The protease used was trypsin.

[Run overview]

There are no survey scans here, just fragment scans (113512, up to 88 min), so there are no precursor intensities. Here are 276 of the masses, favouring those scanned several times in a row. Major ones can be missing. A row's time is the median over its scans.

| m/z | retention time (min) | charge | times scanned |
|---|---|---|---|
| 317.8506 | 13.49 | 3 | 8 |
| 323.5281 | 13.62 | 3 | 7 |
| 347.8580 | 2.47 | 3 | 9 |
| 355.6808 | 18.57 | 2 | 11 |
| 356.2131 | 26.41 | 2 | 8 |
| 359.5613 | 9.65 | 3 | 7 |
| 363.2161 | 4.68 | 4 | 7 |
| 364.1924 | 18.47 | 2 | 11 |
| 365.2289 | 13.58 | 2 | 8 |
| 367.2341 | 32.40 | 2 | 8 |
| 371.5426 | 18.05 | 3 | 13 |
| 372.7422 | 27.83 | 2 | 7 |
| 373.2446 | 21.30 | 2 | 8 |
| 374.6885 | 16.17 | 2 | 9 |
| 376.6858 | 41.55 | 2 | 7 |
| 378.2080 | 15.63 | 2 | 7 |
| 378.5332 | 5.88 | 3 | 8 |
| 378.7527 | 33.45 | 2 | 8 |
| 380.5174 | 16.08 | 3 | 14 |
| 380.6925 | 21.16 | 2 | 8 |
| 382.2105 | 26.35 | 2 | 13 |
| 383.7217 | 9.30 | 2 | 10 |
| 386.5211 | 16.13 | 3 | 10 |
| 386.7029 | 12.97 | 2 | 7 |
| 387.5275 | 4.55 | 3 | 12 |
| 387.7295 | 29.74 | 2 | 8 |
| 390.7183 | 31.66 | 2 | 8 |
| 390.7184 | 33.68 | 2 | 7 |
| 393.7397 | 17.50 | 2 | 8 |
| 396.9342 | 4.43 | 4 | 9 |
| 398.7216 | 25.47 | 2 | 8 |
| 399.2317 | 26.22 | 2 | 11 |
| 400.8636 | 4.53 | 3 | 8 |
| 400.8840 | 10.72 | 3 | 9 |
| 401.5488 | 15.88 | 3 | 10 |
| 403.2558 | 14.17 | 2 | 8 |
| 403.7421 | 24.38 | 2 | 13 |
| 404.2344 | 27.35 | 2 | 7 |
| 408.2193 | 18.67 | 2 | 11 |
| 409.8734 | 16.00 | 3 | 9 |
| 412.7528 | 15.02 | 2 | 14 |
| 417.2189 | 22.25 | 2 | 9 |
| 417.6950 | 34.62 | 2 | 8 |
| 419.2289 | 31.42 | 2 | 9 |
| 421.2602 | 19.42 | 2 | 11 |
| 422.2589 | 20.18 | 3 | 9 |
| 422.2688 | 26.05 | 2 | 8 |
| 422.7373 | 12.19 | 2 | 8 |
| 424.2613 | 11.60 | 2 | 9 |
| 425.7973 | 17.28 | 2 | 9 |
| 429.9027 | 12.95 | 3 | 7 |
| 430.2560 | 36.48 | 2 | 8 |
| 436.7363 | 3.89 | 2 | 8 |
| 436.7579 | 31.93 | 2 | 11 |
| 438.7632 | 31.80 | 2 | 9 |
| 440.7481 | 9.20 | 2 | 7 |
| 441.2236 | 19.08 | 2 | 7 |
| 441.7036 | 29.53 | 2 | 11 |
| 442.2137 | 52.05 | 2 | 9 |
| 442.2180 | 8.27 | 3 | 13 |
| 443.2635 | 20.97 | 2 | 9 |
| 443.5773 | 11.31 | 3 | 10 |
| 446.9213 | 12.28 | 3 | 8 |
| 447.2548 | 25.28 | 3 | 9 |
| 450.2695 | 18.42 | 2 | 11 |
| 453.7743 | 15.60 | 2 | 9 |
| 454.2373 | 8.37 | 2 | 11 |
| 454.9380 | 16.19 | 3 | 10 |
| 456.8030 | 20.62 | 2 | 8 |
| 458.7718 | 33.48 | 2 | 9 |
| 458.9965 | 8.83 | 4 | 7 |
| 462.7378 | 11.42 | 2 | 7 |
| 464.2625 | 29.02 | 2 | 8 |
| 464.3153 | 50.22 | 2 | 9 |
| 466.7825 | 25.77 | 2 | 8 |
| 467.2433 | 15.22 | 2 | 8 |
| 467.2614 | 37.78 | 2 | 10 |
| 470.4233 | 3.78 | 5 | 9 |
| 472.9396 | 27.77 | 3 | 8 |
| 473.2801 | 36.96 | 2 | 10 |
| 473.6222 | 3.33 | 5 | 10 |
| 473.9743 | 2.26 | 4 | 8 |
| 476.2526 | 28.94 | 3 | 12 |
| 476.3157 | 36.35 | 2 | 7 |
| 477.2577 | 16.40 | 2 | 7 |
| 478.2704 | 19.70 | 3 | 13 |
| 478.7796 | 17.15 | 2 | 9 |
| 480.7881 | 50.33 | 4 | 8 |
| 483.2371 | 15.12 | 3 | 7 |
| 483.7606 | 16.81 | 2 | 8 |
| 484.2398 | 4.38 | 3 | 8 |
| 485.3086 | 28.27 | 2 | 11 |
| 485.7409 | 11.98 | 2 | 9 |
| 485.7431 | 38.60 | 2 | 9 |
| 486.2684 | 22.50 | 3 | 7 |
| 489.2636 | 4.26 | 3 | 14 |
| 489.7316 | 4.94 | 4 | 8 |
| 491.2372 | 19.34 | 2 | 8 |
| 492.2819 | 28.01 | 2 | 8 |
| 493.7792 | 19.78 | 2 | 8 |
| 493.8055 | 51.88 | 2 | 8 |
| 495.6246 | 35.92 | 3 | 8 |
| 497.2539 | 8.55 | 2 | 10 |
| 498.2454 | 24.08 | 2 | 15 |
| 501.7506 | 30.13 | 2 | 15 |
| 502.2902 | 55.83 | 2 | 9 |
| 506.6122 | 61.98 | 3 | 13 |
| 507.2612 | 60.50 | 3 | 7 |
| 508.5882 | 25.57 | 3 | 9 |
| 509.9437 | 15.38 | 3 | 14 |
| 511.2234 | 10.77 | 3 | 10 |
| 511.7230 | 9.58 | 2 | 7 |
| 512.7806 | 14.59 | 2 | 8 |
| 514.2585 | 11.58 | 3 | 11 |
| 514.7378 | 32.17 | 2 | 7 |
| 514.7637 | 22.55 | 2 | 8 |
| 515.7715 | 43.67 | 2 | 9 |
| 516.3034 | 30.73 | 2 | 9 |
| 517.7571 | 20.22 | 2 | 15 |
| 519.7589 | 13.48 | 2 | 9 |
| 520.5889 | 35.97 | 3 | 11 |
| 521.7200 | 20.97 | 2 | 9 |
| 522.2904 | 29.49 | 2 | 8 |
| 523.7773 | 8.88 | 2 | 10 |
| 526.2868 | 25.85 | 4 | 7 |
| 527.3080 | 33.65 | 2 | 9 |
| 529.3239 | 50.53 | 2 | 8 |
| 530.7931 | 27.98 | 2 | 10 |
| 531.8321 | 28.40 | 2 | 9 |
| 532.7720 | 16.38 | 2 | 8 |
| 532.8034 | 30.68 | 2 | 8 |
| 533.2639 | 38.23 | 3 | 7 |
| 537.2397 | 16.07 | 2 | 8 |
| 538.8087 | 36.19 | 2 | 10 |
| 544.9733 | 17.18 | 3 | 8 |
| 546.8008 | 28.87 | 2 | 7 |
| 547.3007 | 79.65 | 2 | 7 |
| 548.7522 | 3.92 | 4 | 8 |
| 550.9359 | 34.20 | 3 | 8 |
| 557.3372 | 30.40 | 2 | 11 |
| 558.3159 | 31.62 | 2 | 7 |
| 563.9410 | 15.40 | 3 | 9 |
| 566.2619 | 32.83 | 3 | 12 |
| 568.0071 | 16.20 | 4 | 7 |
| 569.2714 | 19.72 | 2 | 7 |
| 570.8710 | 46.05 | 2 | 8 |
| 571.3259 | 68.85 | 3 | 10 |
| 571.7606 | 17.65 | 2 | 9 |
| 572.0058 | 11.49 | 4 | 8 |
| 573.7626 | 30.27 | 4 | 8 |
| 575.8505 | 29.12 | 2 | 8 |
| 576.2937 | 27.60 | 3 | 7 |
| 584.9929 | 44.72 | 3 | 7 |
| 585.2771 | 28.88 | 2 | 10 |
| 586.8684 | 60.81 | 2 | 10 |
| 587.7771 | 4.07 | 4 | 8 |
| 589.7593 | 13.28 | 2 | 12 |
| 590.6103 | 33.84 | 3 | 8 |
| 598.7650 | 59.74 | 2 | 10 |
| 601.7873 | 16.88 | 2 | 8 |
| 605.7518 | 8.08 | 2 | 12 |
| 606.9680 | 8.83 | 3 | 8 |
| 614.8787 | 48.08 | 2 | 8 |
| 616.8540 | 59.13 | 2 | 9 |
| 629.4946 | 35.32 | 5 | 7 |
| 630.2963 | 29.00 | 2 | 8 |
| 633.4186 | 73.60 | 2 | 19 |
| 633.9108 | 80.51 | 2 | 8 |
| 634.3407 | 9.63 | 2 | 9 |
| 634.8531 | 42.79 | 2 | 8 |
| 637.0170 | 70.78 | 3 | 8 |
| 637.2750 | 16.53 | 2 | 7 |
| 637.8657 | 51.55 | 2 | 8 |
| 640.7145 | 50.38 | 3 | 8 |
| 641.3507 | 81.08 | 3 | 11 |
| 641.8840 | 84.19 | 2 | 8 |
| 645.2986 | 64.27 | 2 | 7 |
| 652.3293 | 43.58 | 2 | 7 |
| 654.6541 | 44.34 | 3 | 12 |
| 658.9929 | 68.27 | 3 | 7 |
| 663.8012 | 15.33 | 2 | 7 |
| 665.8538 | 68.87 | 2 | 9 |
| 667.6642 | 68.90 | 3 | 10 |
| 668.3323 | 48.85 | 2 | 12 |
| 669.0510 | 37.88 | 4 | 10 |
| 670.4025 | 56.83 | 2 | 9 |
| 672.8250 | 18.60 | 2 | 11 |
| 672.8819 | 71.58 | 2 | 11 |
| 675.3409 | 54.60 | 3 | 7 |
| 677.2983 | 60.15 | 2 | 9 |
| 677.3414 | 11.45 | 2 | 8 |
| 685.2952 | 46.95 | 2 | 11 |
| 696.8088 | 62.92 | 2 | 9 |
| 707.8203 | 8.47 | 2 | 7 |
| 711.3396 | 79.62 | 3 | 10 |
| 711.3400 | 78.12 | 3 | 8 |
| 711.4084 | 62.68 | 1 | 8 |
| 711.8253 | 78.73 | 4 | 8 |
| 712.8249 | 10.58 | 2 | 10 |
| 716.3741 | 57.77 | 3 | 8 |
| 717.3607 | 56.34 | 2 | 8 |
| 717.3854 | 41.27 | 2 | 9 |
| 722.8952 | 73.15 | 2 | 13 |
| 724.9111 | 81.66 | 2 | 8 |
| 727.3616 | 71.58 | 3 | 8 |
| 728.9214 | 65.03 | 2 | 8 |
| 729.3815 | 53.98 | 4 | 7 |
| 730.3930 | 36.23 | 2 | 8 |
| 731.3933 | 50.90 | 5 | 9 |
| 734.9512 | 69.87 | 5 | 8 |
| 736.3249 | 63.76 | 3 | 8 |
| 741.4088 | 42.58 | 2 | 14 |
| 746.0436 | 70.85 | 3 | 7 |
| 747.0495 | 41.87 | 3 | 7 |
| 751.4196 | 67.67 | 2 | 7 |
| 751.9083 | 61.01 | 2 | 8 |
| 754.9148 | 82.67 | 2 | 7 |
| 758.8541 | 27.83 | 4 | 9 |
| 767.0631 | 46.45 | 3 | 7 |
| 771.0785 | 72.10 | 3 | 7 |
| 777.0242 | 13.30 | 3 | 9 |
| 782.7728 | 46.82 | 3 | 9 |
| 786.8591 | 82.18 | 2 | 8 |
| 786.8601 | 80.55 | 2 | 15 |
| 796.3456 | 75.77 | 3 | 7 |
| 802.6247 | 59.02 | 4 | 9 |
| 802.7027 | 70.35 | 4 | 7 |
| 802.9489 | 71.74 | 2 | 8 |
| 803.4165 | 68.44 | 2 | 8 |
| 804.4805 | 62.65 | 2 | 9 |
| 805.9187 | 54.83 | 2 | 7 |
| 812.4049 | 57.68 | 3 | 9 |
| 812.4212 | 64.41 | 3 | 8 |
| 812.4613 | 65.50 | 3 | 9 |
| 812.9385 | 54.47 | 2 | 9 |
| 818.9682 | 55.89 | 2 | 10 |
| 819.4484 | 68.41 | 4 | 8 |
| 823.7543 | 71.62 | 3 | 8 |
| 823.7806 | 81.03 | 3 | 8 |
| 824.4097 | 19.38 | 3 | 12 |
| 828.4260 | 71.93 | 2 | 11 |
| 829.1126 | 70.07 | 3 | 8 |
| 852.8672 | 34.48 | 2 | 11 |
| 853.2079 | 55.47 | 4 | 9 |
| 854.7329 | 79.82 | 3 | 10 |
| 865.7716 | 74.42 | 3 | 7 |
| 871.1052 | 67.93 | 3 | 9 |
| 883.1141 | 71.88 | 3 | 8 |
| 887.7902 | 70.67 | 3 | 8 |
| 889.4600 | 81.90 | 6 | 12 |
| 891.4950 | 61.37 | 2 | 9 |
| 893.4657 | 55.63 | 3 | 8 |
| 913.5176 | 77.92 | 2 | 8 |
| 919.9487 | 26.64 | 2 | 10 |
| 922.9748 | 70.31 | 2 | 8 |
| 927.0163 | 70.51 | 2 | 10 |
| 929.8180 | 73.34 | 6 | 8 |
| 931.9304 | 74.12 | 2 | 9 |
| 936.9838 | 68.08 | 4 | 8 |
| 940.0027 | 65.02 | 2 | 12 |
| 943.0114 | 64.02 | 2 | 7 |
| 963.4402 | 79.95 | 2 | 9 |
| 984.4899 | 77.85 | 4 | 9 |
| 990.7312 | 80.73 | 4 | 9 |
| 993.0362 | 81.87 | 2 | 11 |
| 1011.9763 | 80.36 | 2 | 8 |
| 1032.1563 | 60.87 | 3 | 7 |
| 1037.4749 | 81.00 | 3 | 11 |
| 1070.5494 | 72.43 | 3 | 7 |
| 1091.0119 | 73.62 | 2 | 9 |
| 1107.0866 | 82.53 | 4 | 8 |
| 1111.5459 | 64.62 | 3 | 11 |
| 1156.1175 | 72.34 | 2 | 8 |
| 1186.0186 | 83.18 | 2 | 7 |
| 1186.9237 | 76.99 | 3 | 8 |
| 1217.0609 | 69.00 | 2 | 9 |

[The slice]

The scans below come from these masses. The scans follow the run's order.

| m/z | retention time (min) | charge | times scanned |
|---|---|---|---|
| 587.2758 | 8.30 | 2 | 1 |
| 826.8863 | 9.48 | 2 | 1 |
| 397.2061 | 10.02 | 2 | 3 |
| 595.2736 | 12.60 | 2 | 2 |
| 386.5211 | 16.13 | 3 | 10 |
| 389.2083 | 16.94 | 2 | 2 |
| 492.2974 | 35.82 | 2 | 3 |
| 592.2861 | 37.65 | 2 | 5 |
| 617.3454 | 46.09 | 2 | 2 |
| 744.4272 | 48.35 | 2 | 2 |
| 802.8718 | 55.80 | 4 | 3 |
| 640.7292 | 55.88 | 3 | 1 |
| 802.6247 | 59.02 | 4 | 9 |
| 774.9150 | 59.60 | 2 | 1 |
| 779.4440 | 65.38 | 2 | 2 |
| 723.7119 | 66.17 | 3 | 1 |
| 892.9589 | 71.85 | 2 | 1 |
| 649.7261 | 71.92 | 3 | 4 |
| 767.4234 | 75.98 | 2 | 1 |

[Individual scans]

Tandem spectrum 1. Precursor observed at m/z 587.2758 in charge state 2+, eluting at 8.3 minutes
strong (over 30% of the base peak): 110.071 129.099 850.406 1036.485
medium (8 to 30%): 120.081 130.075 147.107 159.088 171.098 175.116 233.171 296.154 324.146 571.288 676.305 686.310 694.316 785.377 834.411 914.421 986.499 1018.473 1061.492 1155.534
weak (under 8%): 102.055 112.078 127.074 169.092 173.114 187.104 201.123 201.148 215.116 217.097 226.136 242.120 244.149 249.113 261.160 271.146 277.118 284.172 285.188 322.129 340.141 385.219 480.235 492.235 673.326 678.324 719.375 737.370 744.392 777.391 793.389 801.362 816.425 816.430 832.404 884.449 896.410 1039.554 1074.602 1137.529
Marked peaks: y5 694.316, y6 +V 793.389, y7 +G 850.406, y8 +W 1036.485, b2 +HW 324.146, b4 +GV 480.235, y5-H2O 676.305, y8-H2O 1018.473, a2 296.154, immonium E 102.055, immonium H 110.071
Candidates: {"HWGVW[Oxidation]TSER": "75%"}

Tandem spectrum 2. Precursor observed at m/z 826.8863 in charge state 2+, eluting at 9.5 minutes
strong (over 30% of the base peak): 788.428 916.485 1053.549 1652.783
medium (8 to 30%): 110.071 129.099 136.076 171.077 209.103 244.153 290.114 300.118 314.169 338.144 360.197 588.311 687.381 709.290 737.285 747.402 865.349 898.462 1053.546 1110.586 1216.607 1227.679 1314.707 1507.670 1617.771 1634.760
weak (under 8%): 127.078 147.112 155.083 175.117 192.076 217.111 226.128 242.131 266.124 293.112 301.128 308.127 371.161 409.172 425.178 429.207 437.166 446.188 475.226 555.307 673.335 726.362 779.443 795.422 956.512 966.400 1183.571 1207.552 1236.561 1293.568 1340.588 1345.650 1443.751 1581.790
Marked peaks: y1 +R 175.117, y3 +NA 360.197, y4 +D 475.226, y5 +L 588.311, y6 +V 687.381, y7 +T 788.428, y8 +Q 916.485, y9 +H 1053.546, y10 +Y 1216.607, y11 +E 1345.650, y11^2 673.335, b3 +GSY 308.127, b4 +E 437.166, b6 +YH 737.285, b7 +Q 865.349, b8 +T 966.400, b11 +VLD 1293.568, y8-H2O 898.462, b3-H2O 290.114, a4 409.172, a6 709.290, immonium H 110.071, immonium Y 136.076
Candidates: {"GSYEYHQTVLDNAR": "99%"}

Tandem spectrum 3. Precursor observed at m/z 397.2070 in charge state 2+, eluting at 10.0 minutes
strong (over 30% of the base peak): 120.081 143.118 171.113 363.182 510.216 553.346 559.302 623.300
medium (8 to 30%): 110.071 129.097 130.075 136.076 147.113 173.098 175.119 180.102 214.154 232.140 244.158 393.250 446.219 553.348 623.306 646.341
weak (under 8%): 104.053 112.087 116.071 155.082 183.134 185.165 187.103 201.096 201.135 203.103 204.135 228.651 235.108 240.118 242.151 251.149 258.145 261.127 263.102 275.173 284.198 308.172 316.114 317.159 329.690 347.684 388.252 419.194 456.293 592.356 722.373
Marked peaks: y1 +R 175.119, y2 +G 232.140, y3 +M 363.182, y4 +M[Oxidation] 510.216, y5 +L 623.300, y6 +V 722.373, b2 +AV 171.113, b3 +L 284.198, y4-CH4SO 446.219, y5-CH4SO 559.302, a2 143.118, internal LM[Oxidation] 261.127, immonium M 104.053, immonium R-NH3 112.087
Candidates: {"AVLM[Oxidation]MGR": "95%"}

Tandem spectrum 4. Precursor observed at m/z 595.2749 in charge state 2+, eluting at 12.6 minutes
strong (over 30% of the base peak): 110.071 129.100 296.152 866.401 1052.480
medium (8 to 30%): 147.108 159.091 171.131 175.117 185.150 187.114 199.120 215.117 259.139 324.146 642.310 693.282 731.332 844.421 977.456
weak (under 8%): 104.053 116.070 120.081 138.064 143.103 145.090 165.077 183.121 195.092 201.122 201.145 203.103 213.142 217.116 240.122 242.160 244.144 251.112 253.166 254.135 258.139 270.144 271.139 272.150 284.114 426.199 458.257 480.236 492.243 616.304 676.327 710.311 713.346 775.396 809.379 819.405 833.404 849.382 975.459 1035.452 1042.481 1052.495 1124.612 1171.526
Marked peaks: y1 +R 175.117, y4 +TSE 492.243, y5 +W[Dioxidation] 710.311, y6 +V 809.379, y7 +G 866.401, y8 +W 1052.480, b2 +HW 324.146, b4 +GV 480.236, y5-NH3 693.282, y7-NH3 849.382, y8-NH3 1035.452, a2 296.152, immonium H 110.071, immonium W 159.091
Candidates: {"HWGVW[Dioxidation]TSER": "90%"}

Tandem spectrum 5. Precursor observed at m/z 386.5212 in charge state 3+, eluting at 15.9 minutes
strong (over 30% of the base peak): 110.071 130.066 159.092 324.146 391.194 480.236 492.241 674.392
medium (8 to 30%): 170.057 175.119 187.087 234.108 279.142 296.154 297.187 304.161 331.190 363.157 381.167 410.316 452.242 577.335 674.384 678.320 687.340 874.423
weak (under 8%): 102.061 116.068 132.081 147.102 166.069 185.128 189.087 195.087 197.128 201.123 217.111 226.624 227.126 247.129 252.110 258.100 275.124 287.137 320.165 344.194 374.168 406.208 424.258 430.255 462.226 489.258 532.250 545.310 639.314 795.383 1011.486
Compared with scan 4, the neutral mass is about 31.99 Da lighter. Shared peaks include scan 4's b2, b4, y1 and y4. Moved by the same mass: that scan's y5 to 678.320.
Marked peaks: y1 +R 175.119, y2 +E 304.161, y3 +S 391.194, y4 +T 492.241, y5 +W 678.320, b2 +HW 324.146, b3 +G 381.167, b4 +V 480.236, y2-NH3 287.137, y3-NH3 374.168, b3-H2O 363.157, b4-H2O 462.226, a2 296.154, a4 452.242, internal TS 189.087, immonium H 110.071, immonium W 159.092
Candidates: {"HWGVWTSER": "99%"}

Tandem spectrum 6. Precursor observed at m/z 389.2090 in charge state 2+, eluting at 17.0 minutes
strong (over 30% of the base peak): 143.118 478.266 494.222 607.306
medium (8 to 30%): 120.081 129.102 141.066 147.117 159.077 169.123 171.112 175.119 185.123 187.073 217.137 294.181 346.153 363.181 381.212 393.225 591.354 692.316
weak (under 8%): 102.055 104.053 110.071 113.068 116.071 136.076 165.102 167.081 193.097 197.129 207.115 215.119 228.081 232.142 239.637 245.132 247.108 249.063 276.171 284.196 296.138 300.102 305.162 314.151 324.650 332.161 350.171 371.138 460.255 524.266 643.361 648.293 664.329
Against scan 3, the neutral mass is about 16.00 Da lighter. Shared peaks include scan 3's b2, b3, y1, y2 and y3. Moved by the same mass: scan 3's y4 to 494.222, y5 to 607.306.
Marked peaks: y1 +R 175.119, y2 +G 232.142, y3 +M 363.181, y4 +M 494.222, y5 +L 607.306, b2 +AV 171.112, b3 +L 284.196, y3-NH3 346.153, a2 143.118, internal LM-CO 217.137, internal LM 245.132, immonium M 104.053
Candidates: {"AVLMMGR": "95%"}

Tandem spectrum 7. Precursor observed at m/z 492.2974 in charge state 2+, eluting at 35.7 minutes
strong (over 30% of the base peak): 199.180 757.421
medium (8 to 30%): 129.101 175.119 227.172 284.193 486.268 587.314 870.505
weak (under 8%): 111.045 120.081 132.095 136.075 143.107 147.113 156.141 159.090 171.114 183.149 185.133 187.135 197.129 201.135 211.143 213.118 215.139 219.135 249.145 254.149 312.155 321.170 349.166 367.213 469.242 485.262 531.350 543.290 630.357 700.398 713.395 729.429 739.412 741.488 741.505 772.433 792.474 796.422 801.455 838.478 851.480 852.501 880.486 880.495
Marked peaks: y1 +R 175.119, y4 +PVD 486.268, y5 +T 587.314, y6 +L 700.398, y7 +G 757.421, y8 +L 870.505, b2 +LL 227.172, b3 +G 284.193, y4-NH3 469.242, y7-H2O 739.412, y8-H2O 852.501, a2 199.180, internal LG 171.114, internal PV 197.129, internal LT 215.139, internal PVD 312.155
Candidates: {"LLGLTPVDR": "99%"}

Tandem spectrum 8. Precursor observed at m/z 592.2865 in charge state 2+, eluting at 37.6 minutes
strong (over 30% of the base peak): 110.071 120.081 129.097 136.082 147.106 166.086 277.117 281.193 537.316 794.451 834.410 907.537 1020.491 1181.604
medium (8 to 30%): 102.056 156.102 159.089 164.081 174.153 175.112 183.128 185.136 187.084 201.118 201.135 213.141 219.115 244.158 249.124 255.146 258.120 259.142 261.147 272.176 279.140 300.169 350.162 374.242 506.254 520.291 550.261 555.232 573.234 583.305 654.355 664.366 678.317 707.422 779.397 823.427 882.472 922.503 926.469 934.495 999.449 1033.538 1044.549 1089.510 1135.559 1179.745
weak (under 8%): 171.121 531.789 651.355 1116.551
Marked peaks: no ion series assigned
Candidates: unidentified

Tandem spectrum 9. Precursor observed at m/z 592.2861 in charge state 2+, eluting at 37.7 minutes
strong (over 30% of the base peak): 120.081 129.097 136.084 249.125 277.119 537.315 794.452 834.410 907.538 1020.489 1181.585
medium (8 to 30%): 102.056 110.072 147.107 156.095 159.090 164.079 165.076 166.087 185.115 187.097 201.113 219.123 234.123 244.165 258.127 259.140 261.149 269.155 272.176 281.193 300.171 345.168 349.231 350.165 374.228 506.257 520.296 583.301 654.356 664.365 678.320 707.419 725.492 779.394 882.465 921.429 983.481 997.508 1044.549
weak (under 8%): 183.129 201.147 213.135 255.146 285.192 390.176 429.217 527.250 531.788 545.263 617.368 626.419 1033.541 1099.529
Marked peaks: no ion series assigned
Candidates: unidentified

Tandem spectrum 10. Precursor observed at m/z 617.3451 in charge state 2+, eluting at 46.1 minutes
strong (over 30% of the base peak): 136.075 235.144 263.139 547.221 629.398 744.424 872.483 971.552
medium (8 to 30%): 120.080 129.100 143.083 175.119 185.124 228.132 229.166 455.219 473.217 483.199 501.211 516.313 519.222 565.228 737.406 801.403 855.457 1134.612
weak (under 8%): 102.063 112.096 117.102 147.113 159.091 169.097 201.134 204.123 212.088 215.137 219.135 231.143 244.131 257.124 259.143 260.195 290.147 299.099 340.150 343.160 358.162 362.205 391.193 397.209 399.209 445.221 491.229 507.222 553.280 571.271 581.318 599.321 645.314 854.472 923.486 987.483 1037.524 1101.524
Marked peaks: y1 +R 175.119, y2 +D 290.147, y4 +LI 516.313, y5 +L 629.398, y6 +D 744.424, y7 +Q 872.483, y8 +V 971.552, y9 +Y 1134.612, b2 +VY 263.139, b3 +V 362.205, y7-H2O 854.472, y7-NH3 855.457, a2 235.144, internal VQD 343.160, immonium Y 136.075
Candidates: {"VYVQDLLIDR": "99%"}

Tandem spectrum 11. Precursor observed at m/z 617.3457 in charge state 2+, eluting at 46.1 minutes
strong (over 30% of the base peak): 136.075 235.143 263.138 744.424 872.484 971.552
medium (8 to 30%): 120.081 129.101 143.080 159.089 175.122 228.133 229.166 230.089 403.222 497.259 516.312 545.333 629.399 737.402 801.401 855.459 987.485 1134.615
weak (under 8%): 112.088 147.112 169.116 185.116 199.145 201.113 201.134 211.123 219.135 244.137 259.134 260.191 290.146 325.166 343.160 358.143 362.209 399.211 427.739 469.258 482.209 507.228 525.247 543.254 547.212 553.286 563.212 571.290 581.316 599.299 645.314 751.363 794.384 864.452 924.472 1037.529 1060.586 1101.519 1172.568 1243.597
Same precursor as scan 10 and at about the same time. The peaks in common include that scan's y1, y2, y4, y5, y6, y7, y8 and y9.
Marked peaks: y1 +R 175.122, y2 +D 290.146, y4 +LI 516.312, y5 +L 629.399, y6 +D 744.424, y7 +Q 872.484, y8 +V 971.552, y9 +Y 1134.615, b2 +VY 263.138, b3 +V 362.209, y7-NH3 855.459, y7-H2O^2 427.739, a2 235.143, internal VQ 228.133, internal VQD 343.160, immonium R-NH3 112.088, immonium Y 136.075
Candidates: {"VYVQDLLIDR": "99%"}

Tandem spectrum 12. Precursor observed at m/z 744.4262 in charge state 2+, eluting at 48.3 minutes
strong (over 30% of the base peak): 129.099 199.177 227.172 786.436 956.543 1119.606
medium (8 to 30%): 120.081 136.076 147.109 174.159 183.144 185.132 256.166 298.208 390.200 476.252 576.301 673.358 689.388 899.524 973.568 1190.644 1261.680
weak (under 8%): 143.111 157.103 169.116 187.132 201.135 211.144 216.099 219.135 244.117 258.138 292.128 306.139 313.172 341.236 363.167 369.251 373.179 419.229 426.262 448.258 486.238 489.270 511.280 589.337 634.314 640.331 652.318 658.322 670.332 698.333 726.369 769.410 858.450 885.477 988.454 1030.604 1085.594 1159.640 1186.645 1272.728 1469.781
Marked peaks: y3 +NEK 390.200, y4 +V 489.270, y5 +S 576.301, y6 +I 689.388, y7 +P 786.436, y8 +L 899.524, y9 +G 956.543, y10 +Y 1119.606, y11 +A 1190.644, y12 +A 1261.680, b4 369.251, b6 +YG 589.337, y3-NH3 373.179, y7-NH3 769.410, internal LP 211.144, internal LAA 256.166, internal AYG 292.128, internal AAYG 363.167, internal LAAY 419.229, internal PISVNE 640.331, immonium Y 136.076
Candidates: {"ILAAYGLPISVNEK": "99%"}

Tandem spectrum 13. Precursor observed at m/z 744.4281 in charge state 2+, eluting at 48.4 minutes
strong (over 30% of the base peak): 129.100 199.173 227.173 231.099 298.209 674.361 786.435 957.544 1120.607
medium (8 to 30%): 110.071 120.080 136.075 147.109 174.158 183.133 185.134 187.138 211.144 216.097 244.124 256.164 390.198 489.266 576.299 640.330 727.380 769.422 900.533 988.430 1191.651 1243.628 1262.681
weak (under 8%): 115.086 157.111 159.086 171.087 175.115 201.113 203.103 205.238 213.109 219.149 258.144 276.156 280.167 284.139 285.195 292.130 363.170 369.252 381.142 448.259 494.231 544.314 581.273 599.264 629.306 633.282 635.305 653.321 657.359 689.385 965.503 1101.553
Same precursor as scan 12 and at about the same time. Recurring here: scan 12's b4, y3, y4, y5, y6 and y7.
Marked peaks: y2 +EK 276.156, y3 +N 390.198, y4 +V 489.266, y5 +S 576.299, y6 +I 689.385, y7 +P 786.435, b2 +IL 227.173, b3 +A 298.209, b4 +A 369.252, y2-H2O 258.144, internal LAA 256.164, internal AYG 292.130, internal PISVNE 640.330, immonium Y 136.075
Candidates: {"ILAAYGLPISVNEK": "99%"}

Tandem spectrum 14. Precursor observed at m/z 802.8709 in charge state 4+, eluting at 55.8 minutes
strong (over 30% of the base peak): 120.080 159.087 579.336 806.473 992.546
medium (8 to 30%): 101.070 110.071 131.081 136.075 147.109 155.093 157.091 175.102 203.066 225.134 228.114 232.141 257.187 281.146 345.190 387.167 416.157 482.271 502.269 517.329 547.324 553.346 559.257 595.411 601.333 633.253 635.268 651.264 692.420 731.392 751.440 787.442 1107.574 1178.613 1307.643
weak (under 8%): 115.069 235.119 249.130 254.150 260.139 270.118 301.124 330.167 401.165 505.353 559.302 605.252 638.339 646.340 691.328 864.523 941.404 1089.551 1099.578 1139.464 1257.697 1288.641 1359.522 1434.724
Marked peaks: y2 +GR 232.141, y5 +PHL 579.336, y6 +L 692.420, y7 +N 806.473, y8 +W 992.546, y9 +N[Deamidated] 1107.574, y10 +A 1178.613, y11 +E 1307.643, a2 131.081, internal TVE 330.167, internal YDH 416.157, immonium Q 101.070, immonium H 110.071, immonium F 120.080, immonium Y 136.075
Candidates: {"GTSDDTFYDHYSQLATVEAN[Deamidated]WNLPHLGR": "90%"}

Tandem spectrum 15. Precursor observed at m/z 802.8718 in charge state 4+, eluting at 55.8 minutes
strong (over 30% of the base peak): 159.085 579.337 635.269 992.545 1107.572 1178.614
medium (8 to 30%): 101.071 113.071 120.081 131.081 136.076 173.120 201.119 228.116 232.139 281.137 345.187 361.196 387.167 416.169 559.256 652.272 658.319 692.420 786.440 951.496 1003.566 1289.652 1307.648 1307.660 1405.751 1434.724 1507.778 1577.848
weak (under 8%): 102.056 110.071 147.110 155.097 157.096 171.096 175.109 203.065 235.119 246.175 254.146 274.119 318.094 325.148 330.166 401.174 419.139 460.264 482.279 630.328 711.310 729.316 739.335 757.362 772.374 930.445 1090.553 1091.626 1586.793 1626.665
The same precursor as scan 14 and at about the same time. Recurring here: scan 14's y2, y5, y6, y8, y9, y10 and y11.
Marked peaks: y2 +GR 232.139, y4 +HL 482.279, y5 +P 579.337, y6 +L 692.420, y8 +WN 992.545, y9 +N[Deamidated] 1107.572, y10 +A 1178.614, y11 +E 1307.648, y13 +TV 1507.778, y9-NH3 1090.553, y11-H2O 1289.652, a2 131.081, internal SD 203.065, internal PH 235.119, internal SDD 318.094, internal TVE 330.166, internal TSDD 419.139, immonium Q 101.071, immonium E 102.056, immonium H 110.071, immonium F 120.081, immonium Y 136.076
Candidates: {"GTSDDTFYDHYSQLATVEAN[Deamidated]WNLPHLGR": "85%"}

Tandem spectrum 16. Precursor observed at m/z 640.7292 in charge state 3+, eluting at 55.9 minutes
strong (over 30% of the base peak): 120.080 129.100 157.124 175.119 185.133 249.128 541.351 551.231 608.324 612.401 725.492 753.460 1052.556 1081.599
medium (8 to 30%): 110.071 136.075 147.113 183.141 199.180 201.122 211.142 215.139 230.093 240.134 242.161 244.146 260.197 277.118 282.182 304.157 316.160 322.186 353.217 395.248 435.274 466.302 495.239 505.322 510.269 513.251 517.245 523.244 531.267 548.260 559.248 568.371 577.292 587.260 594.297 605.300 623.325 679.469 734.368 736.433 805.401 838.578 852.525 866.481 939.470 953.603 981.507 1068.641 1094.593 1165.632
Marked peaks: y1 +K 147.113, y2 +I 260.197, y6 612.401, y7 +I 725.492, y8 +I 838.578, y9 +D 953.603, b8 753.460, b9 +V 852.525, b11 +ND 1081.599, b8-NH3 736.433, a2 129.100, internal APA 240.134, internal IAP 282.182, internal IAPA 353.217
Candidates: {"GVLKAVANVNDIIAPALIK with an M+1 precursor": "99%"}

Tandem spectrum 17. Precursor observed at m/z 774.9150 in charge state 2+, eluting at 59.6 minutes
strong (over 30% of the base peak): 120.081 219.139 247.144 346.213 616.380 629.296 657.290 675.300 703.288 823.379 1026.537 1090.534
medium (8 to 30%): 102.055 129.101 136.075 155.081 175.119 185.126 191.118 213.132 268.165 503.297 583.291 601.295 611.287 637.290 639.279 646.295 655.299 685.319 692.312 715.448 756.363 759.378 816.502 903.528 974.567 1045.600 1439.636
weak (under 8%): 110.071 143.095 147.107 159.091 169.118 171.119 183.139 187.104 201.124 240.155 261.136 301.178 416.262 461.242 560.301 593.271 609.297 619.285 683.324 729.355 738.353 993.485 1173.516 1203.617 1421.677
Marked peaks: y1 +R 175.119, y6 823.379, y8 +GI 993.485, y9 +P 1090.534, y10 +L 1203.617, b2 +VF 247.144, b3 +V 346.213, y6-CH4SO 759.378, y9-CH4SO 1026.537, internal LPG 268.165, immonium E 102.055, immonium F 120.081
Candidates: {"VFVLPGIPQM[Oxidation]FER": "85%", "VFVLPGIP[Oxidation]QMFER": "15%"}
Positional isomers that this scan does not fully resolve.

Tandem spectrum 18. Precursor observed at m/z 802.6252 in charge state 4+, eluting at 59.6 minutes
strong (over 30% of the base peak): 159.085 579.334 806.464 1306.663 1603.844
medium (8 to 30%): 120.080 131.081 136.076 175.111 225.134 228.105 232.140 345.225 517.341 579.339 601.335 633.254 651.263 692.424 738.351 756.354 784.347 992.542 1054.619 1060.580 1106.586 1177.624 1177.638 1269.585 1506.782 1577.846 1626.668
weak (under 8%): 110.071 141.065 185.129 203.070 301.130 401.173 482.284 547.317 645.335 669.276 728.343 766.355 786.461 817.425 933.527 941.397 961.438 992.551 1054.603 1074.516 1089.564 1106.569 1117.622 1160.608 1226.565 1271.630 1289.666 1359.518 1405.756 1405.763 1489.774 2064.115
Relative to scan 14, this peptide measures about 0.98 Da lighter. Recurring here: scan 14's y2, y5, y6, y7 and y8. Shifted by that mass: scan 14's y9 to 1106.586, y10 to 1177.624, y11 to 1306.663.
Marked peaks: y2 +GR 232.140, y3 +L 345.225, y4 +H 482.284, y5 +P 579.339, y6 +L 692.424, y7 +N 806.464, y8 +W 992.542, y9 +N 1106.586, y10 +A 1177.624, y11 +E 1306.663, y13 +TV 1506.782, y9-NH3 1089.564, b2-H2O 141.065, a2 131.081, immonium H 110.071, immonium F 120.080, immonium Y 136.076
Candidates: {"GTSDDTFYDHYSQLATVEANWNLPHLGR": "90%"}

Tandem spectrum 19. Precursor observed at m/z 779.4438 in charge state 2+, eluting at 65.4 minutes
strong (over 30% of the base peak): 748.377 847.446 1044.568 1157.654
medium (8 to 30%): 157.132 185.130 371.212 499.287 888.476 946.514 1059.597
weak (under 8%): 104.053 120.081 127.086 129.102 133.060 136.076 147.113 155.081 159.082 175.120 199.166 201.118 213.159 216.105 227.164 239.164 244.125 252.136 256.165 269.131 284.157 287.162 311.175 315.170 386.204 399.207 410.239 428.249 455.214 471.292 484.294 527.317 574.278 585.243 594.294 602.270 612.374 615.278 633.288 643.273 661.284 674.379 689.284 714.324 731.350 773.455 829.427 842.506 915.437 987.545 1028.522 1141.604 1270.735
Marked peaks: y1 +K 147.113, y6 748.377, y7 +V 847.446, y8 +V 946.514, y9 +L 1059.597, b2 +AI 185.130, b3 +A 256.165, b6 +SGV 499.287, b7 +L 612.374, y1-H2O 129.102, y6-NH3 731.350, a2 157.132, a6 471.292, internal PG-CO 127.086, internal PG 155.081, internal VL 213.159, internal PGNWF 602.270, immonium F 120.081
Candidates: {"AIASGVLVVPGNWFK": "99%"}

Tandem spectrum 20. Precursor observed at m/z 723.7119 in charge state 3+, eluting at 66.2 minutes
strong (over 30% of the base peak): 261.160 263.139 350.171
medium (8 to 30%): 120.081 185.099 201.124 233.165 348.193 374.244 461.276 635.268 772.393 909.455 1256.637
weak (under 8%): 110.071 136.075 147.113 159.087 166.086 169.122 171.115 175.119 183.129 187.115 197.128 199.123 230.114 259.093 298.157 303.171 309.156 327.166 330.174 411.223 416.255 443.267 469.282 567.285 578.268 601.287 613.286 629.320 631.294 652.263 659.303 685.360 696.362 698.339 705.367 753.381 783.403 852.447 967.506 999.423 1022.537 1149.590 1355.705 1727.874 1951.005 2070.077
Marked peaks: y1 +R 175.119, y6 685.360, y7 +S 772.393, y8 +H 909.455, y9 +L 1022.537, y11 +SF 1256.637, y12 +V 1355.705, b3 +PTQ 327.166, b6 +LEE 698.339, y17-NH3 1951.005, b3-H2O 309.156, a2 171.115, immonium H 110.071, immonium F 120.081
Candidates: {"PTQLEELVSFLHSDQPAVR with an M+3 precursor": "99%"}

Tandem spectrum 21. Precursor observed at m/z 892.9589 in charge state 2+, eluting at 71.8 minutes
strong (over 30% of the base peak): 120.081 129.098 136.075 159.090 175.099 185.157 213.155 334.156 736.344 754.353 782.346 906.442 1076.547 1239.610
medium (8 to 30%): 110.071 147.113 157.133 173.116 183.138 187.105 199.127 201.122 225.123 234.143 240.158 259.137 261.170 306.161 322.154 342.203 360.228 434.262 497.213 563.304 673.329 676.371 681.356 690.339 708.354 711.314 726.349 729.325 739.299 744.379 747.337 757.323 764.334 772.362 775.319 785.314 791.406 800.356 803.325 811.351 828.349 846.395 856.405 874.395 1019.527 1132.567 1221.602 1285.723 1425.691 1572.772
Marked peaks: y1 +K 147.113, y2 +S 234.143, y4 +TV 434.262, y5 +E 563.304, y8 +DDL 906.442, y9 +I 1019.527, y10 +G 1076.547, y11 +Y 1239.610, y12 +W 1425.691, y13 +F 1572.772, b3 +VLF 360.228, y11-H2O 1221.602, immonium F 120.081, immonium Y 136.075, immonium W 159.090
Candidates: {"VLFWYGIDDLETVSK": "99%"}

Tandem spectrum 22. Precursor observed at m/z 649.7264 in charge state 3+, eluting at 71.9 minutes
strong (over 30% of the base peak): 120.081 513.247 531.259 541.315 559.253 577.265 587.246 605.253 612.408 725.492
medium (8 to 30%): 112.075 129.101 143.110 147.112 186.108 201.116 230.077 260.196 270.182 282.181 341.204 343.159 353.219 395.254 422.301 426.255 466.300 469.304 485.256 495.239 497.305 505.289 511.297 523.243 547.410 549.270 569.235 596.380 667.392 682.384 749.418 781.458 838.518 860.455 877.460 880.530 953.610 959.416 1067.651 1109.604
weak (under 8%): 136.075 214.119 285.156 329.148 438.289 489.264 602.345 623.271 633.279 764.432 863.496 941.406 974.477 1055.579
Marked peaks: y1 +K 147.112, y2 +I 260.196, y6 612.408, y7 +I 725.492, y9 +DI 953.610, y10 +N 1067.651, b3 +GVL 270.182, b5 +K[Formyl]A 497.305, b6 +V 596.380, b8 +AN 781.458, b9 +V 880.530, b11 +ND 1109.604, y13-H2O^2 667.392, b8-NH3 764.432, b9-NH3 863.496, a2 129.101, internal IAP 282.181, internal VAN 285.156, internal VND 329.148, internal NDI 343.159, internal IAPA 353.219
Candidates: {"GVLK[Formyl]AVANVNDIIAPALIK": "90%"}

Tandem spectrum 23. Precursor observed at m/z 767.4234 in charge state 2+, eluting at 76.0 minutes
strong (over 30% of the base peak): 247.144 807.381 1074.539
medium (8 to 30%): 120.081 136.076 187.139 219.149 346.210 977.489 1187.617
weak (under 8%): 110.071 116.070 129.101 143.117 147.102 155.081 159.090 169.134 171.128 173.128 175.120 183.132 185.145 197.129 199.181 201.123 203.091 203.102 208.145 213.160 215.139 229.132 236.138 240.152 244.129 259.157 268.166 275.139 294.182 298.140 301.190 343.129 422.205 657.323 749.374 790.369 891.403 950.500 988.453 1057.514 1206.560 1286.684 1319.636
Marked peaks: y1 +R 175.120, y6 807.381, y8 +GI 977.489, y9 +P 1074.539, y10 +L 1187.617, y11 +V 1286.684, b2 +VF 247.144, b3 +V 346.210, y6-NH3 790.369, y9-NH3 1057.514, b2-H2O 229.132, a2 219.149, internal PG 155.081, internal VL 213.160, internal LPG 268.166, immonium F 120.081
Candidates: {"VFVLPGIPQMFER with an M+1 precursor": "99%"}

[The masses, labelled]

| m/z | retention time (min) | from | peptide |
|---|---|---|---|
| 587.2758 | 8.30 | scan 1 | HWGVW[Oxidation]TSER (uncertain) |
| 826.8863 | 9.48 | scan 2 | GSYEYHQTVLDNAR |
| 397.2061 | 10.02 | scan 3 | AVLM[Oxidation]MGR |
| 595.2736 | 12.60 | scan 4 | HWGVW[Dioxidation]TSER |
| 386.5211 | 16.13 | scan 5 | HWGVWTSER |
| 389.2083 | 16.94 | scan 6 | AVLMMGR |
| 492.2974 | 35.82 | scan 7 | LLGLTPVDR |
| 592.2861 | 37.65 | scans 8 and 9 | unknown |
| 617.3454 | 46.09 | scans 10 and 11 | VYVQDLLIDR |
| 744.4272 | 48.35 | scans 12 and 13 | ILAAYGLPISVNEK |
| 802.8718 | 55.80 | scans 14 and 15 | GTSDDTFYDHYSQLATVEAN[Deamidated]WNLPHLGR |
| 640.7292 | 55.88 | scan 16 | GVLKAVANVNDIIAPALIK with an M+1 precursor |
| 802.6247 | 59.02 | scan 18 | GTSDDTFYDHYSQLATVEANWNLPHLGR |
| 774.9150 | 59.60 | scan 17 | VFVLPGIPQM[Oxidation]FER (site uncertain) |
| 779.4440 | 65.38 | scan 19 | AIASGVLVVPGNWFK |
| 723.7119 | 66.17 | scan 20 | PTQLEELVSFLHSDQPAVR with an M+3 precursor |
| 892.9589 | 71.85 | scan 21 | VLFWYGIDDLETVSK |
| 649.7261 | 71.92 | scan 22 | GVLK[Formyl]AVANVNDIIAPALIK |
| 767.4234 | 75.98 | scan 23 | VFVLPGIPQMFER with an M+1 precursor |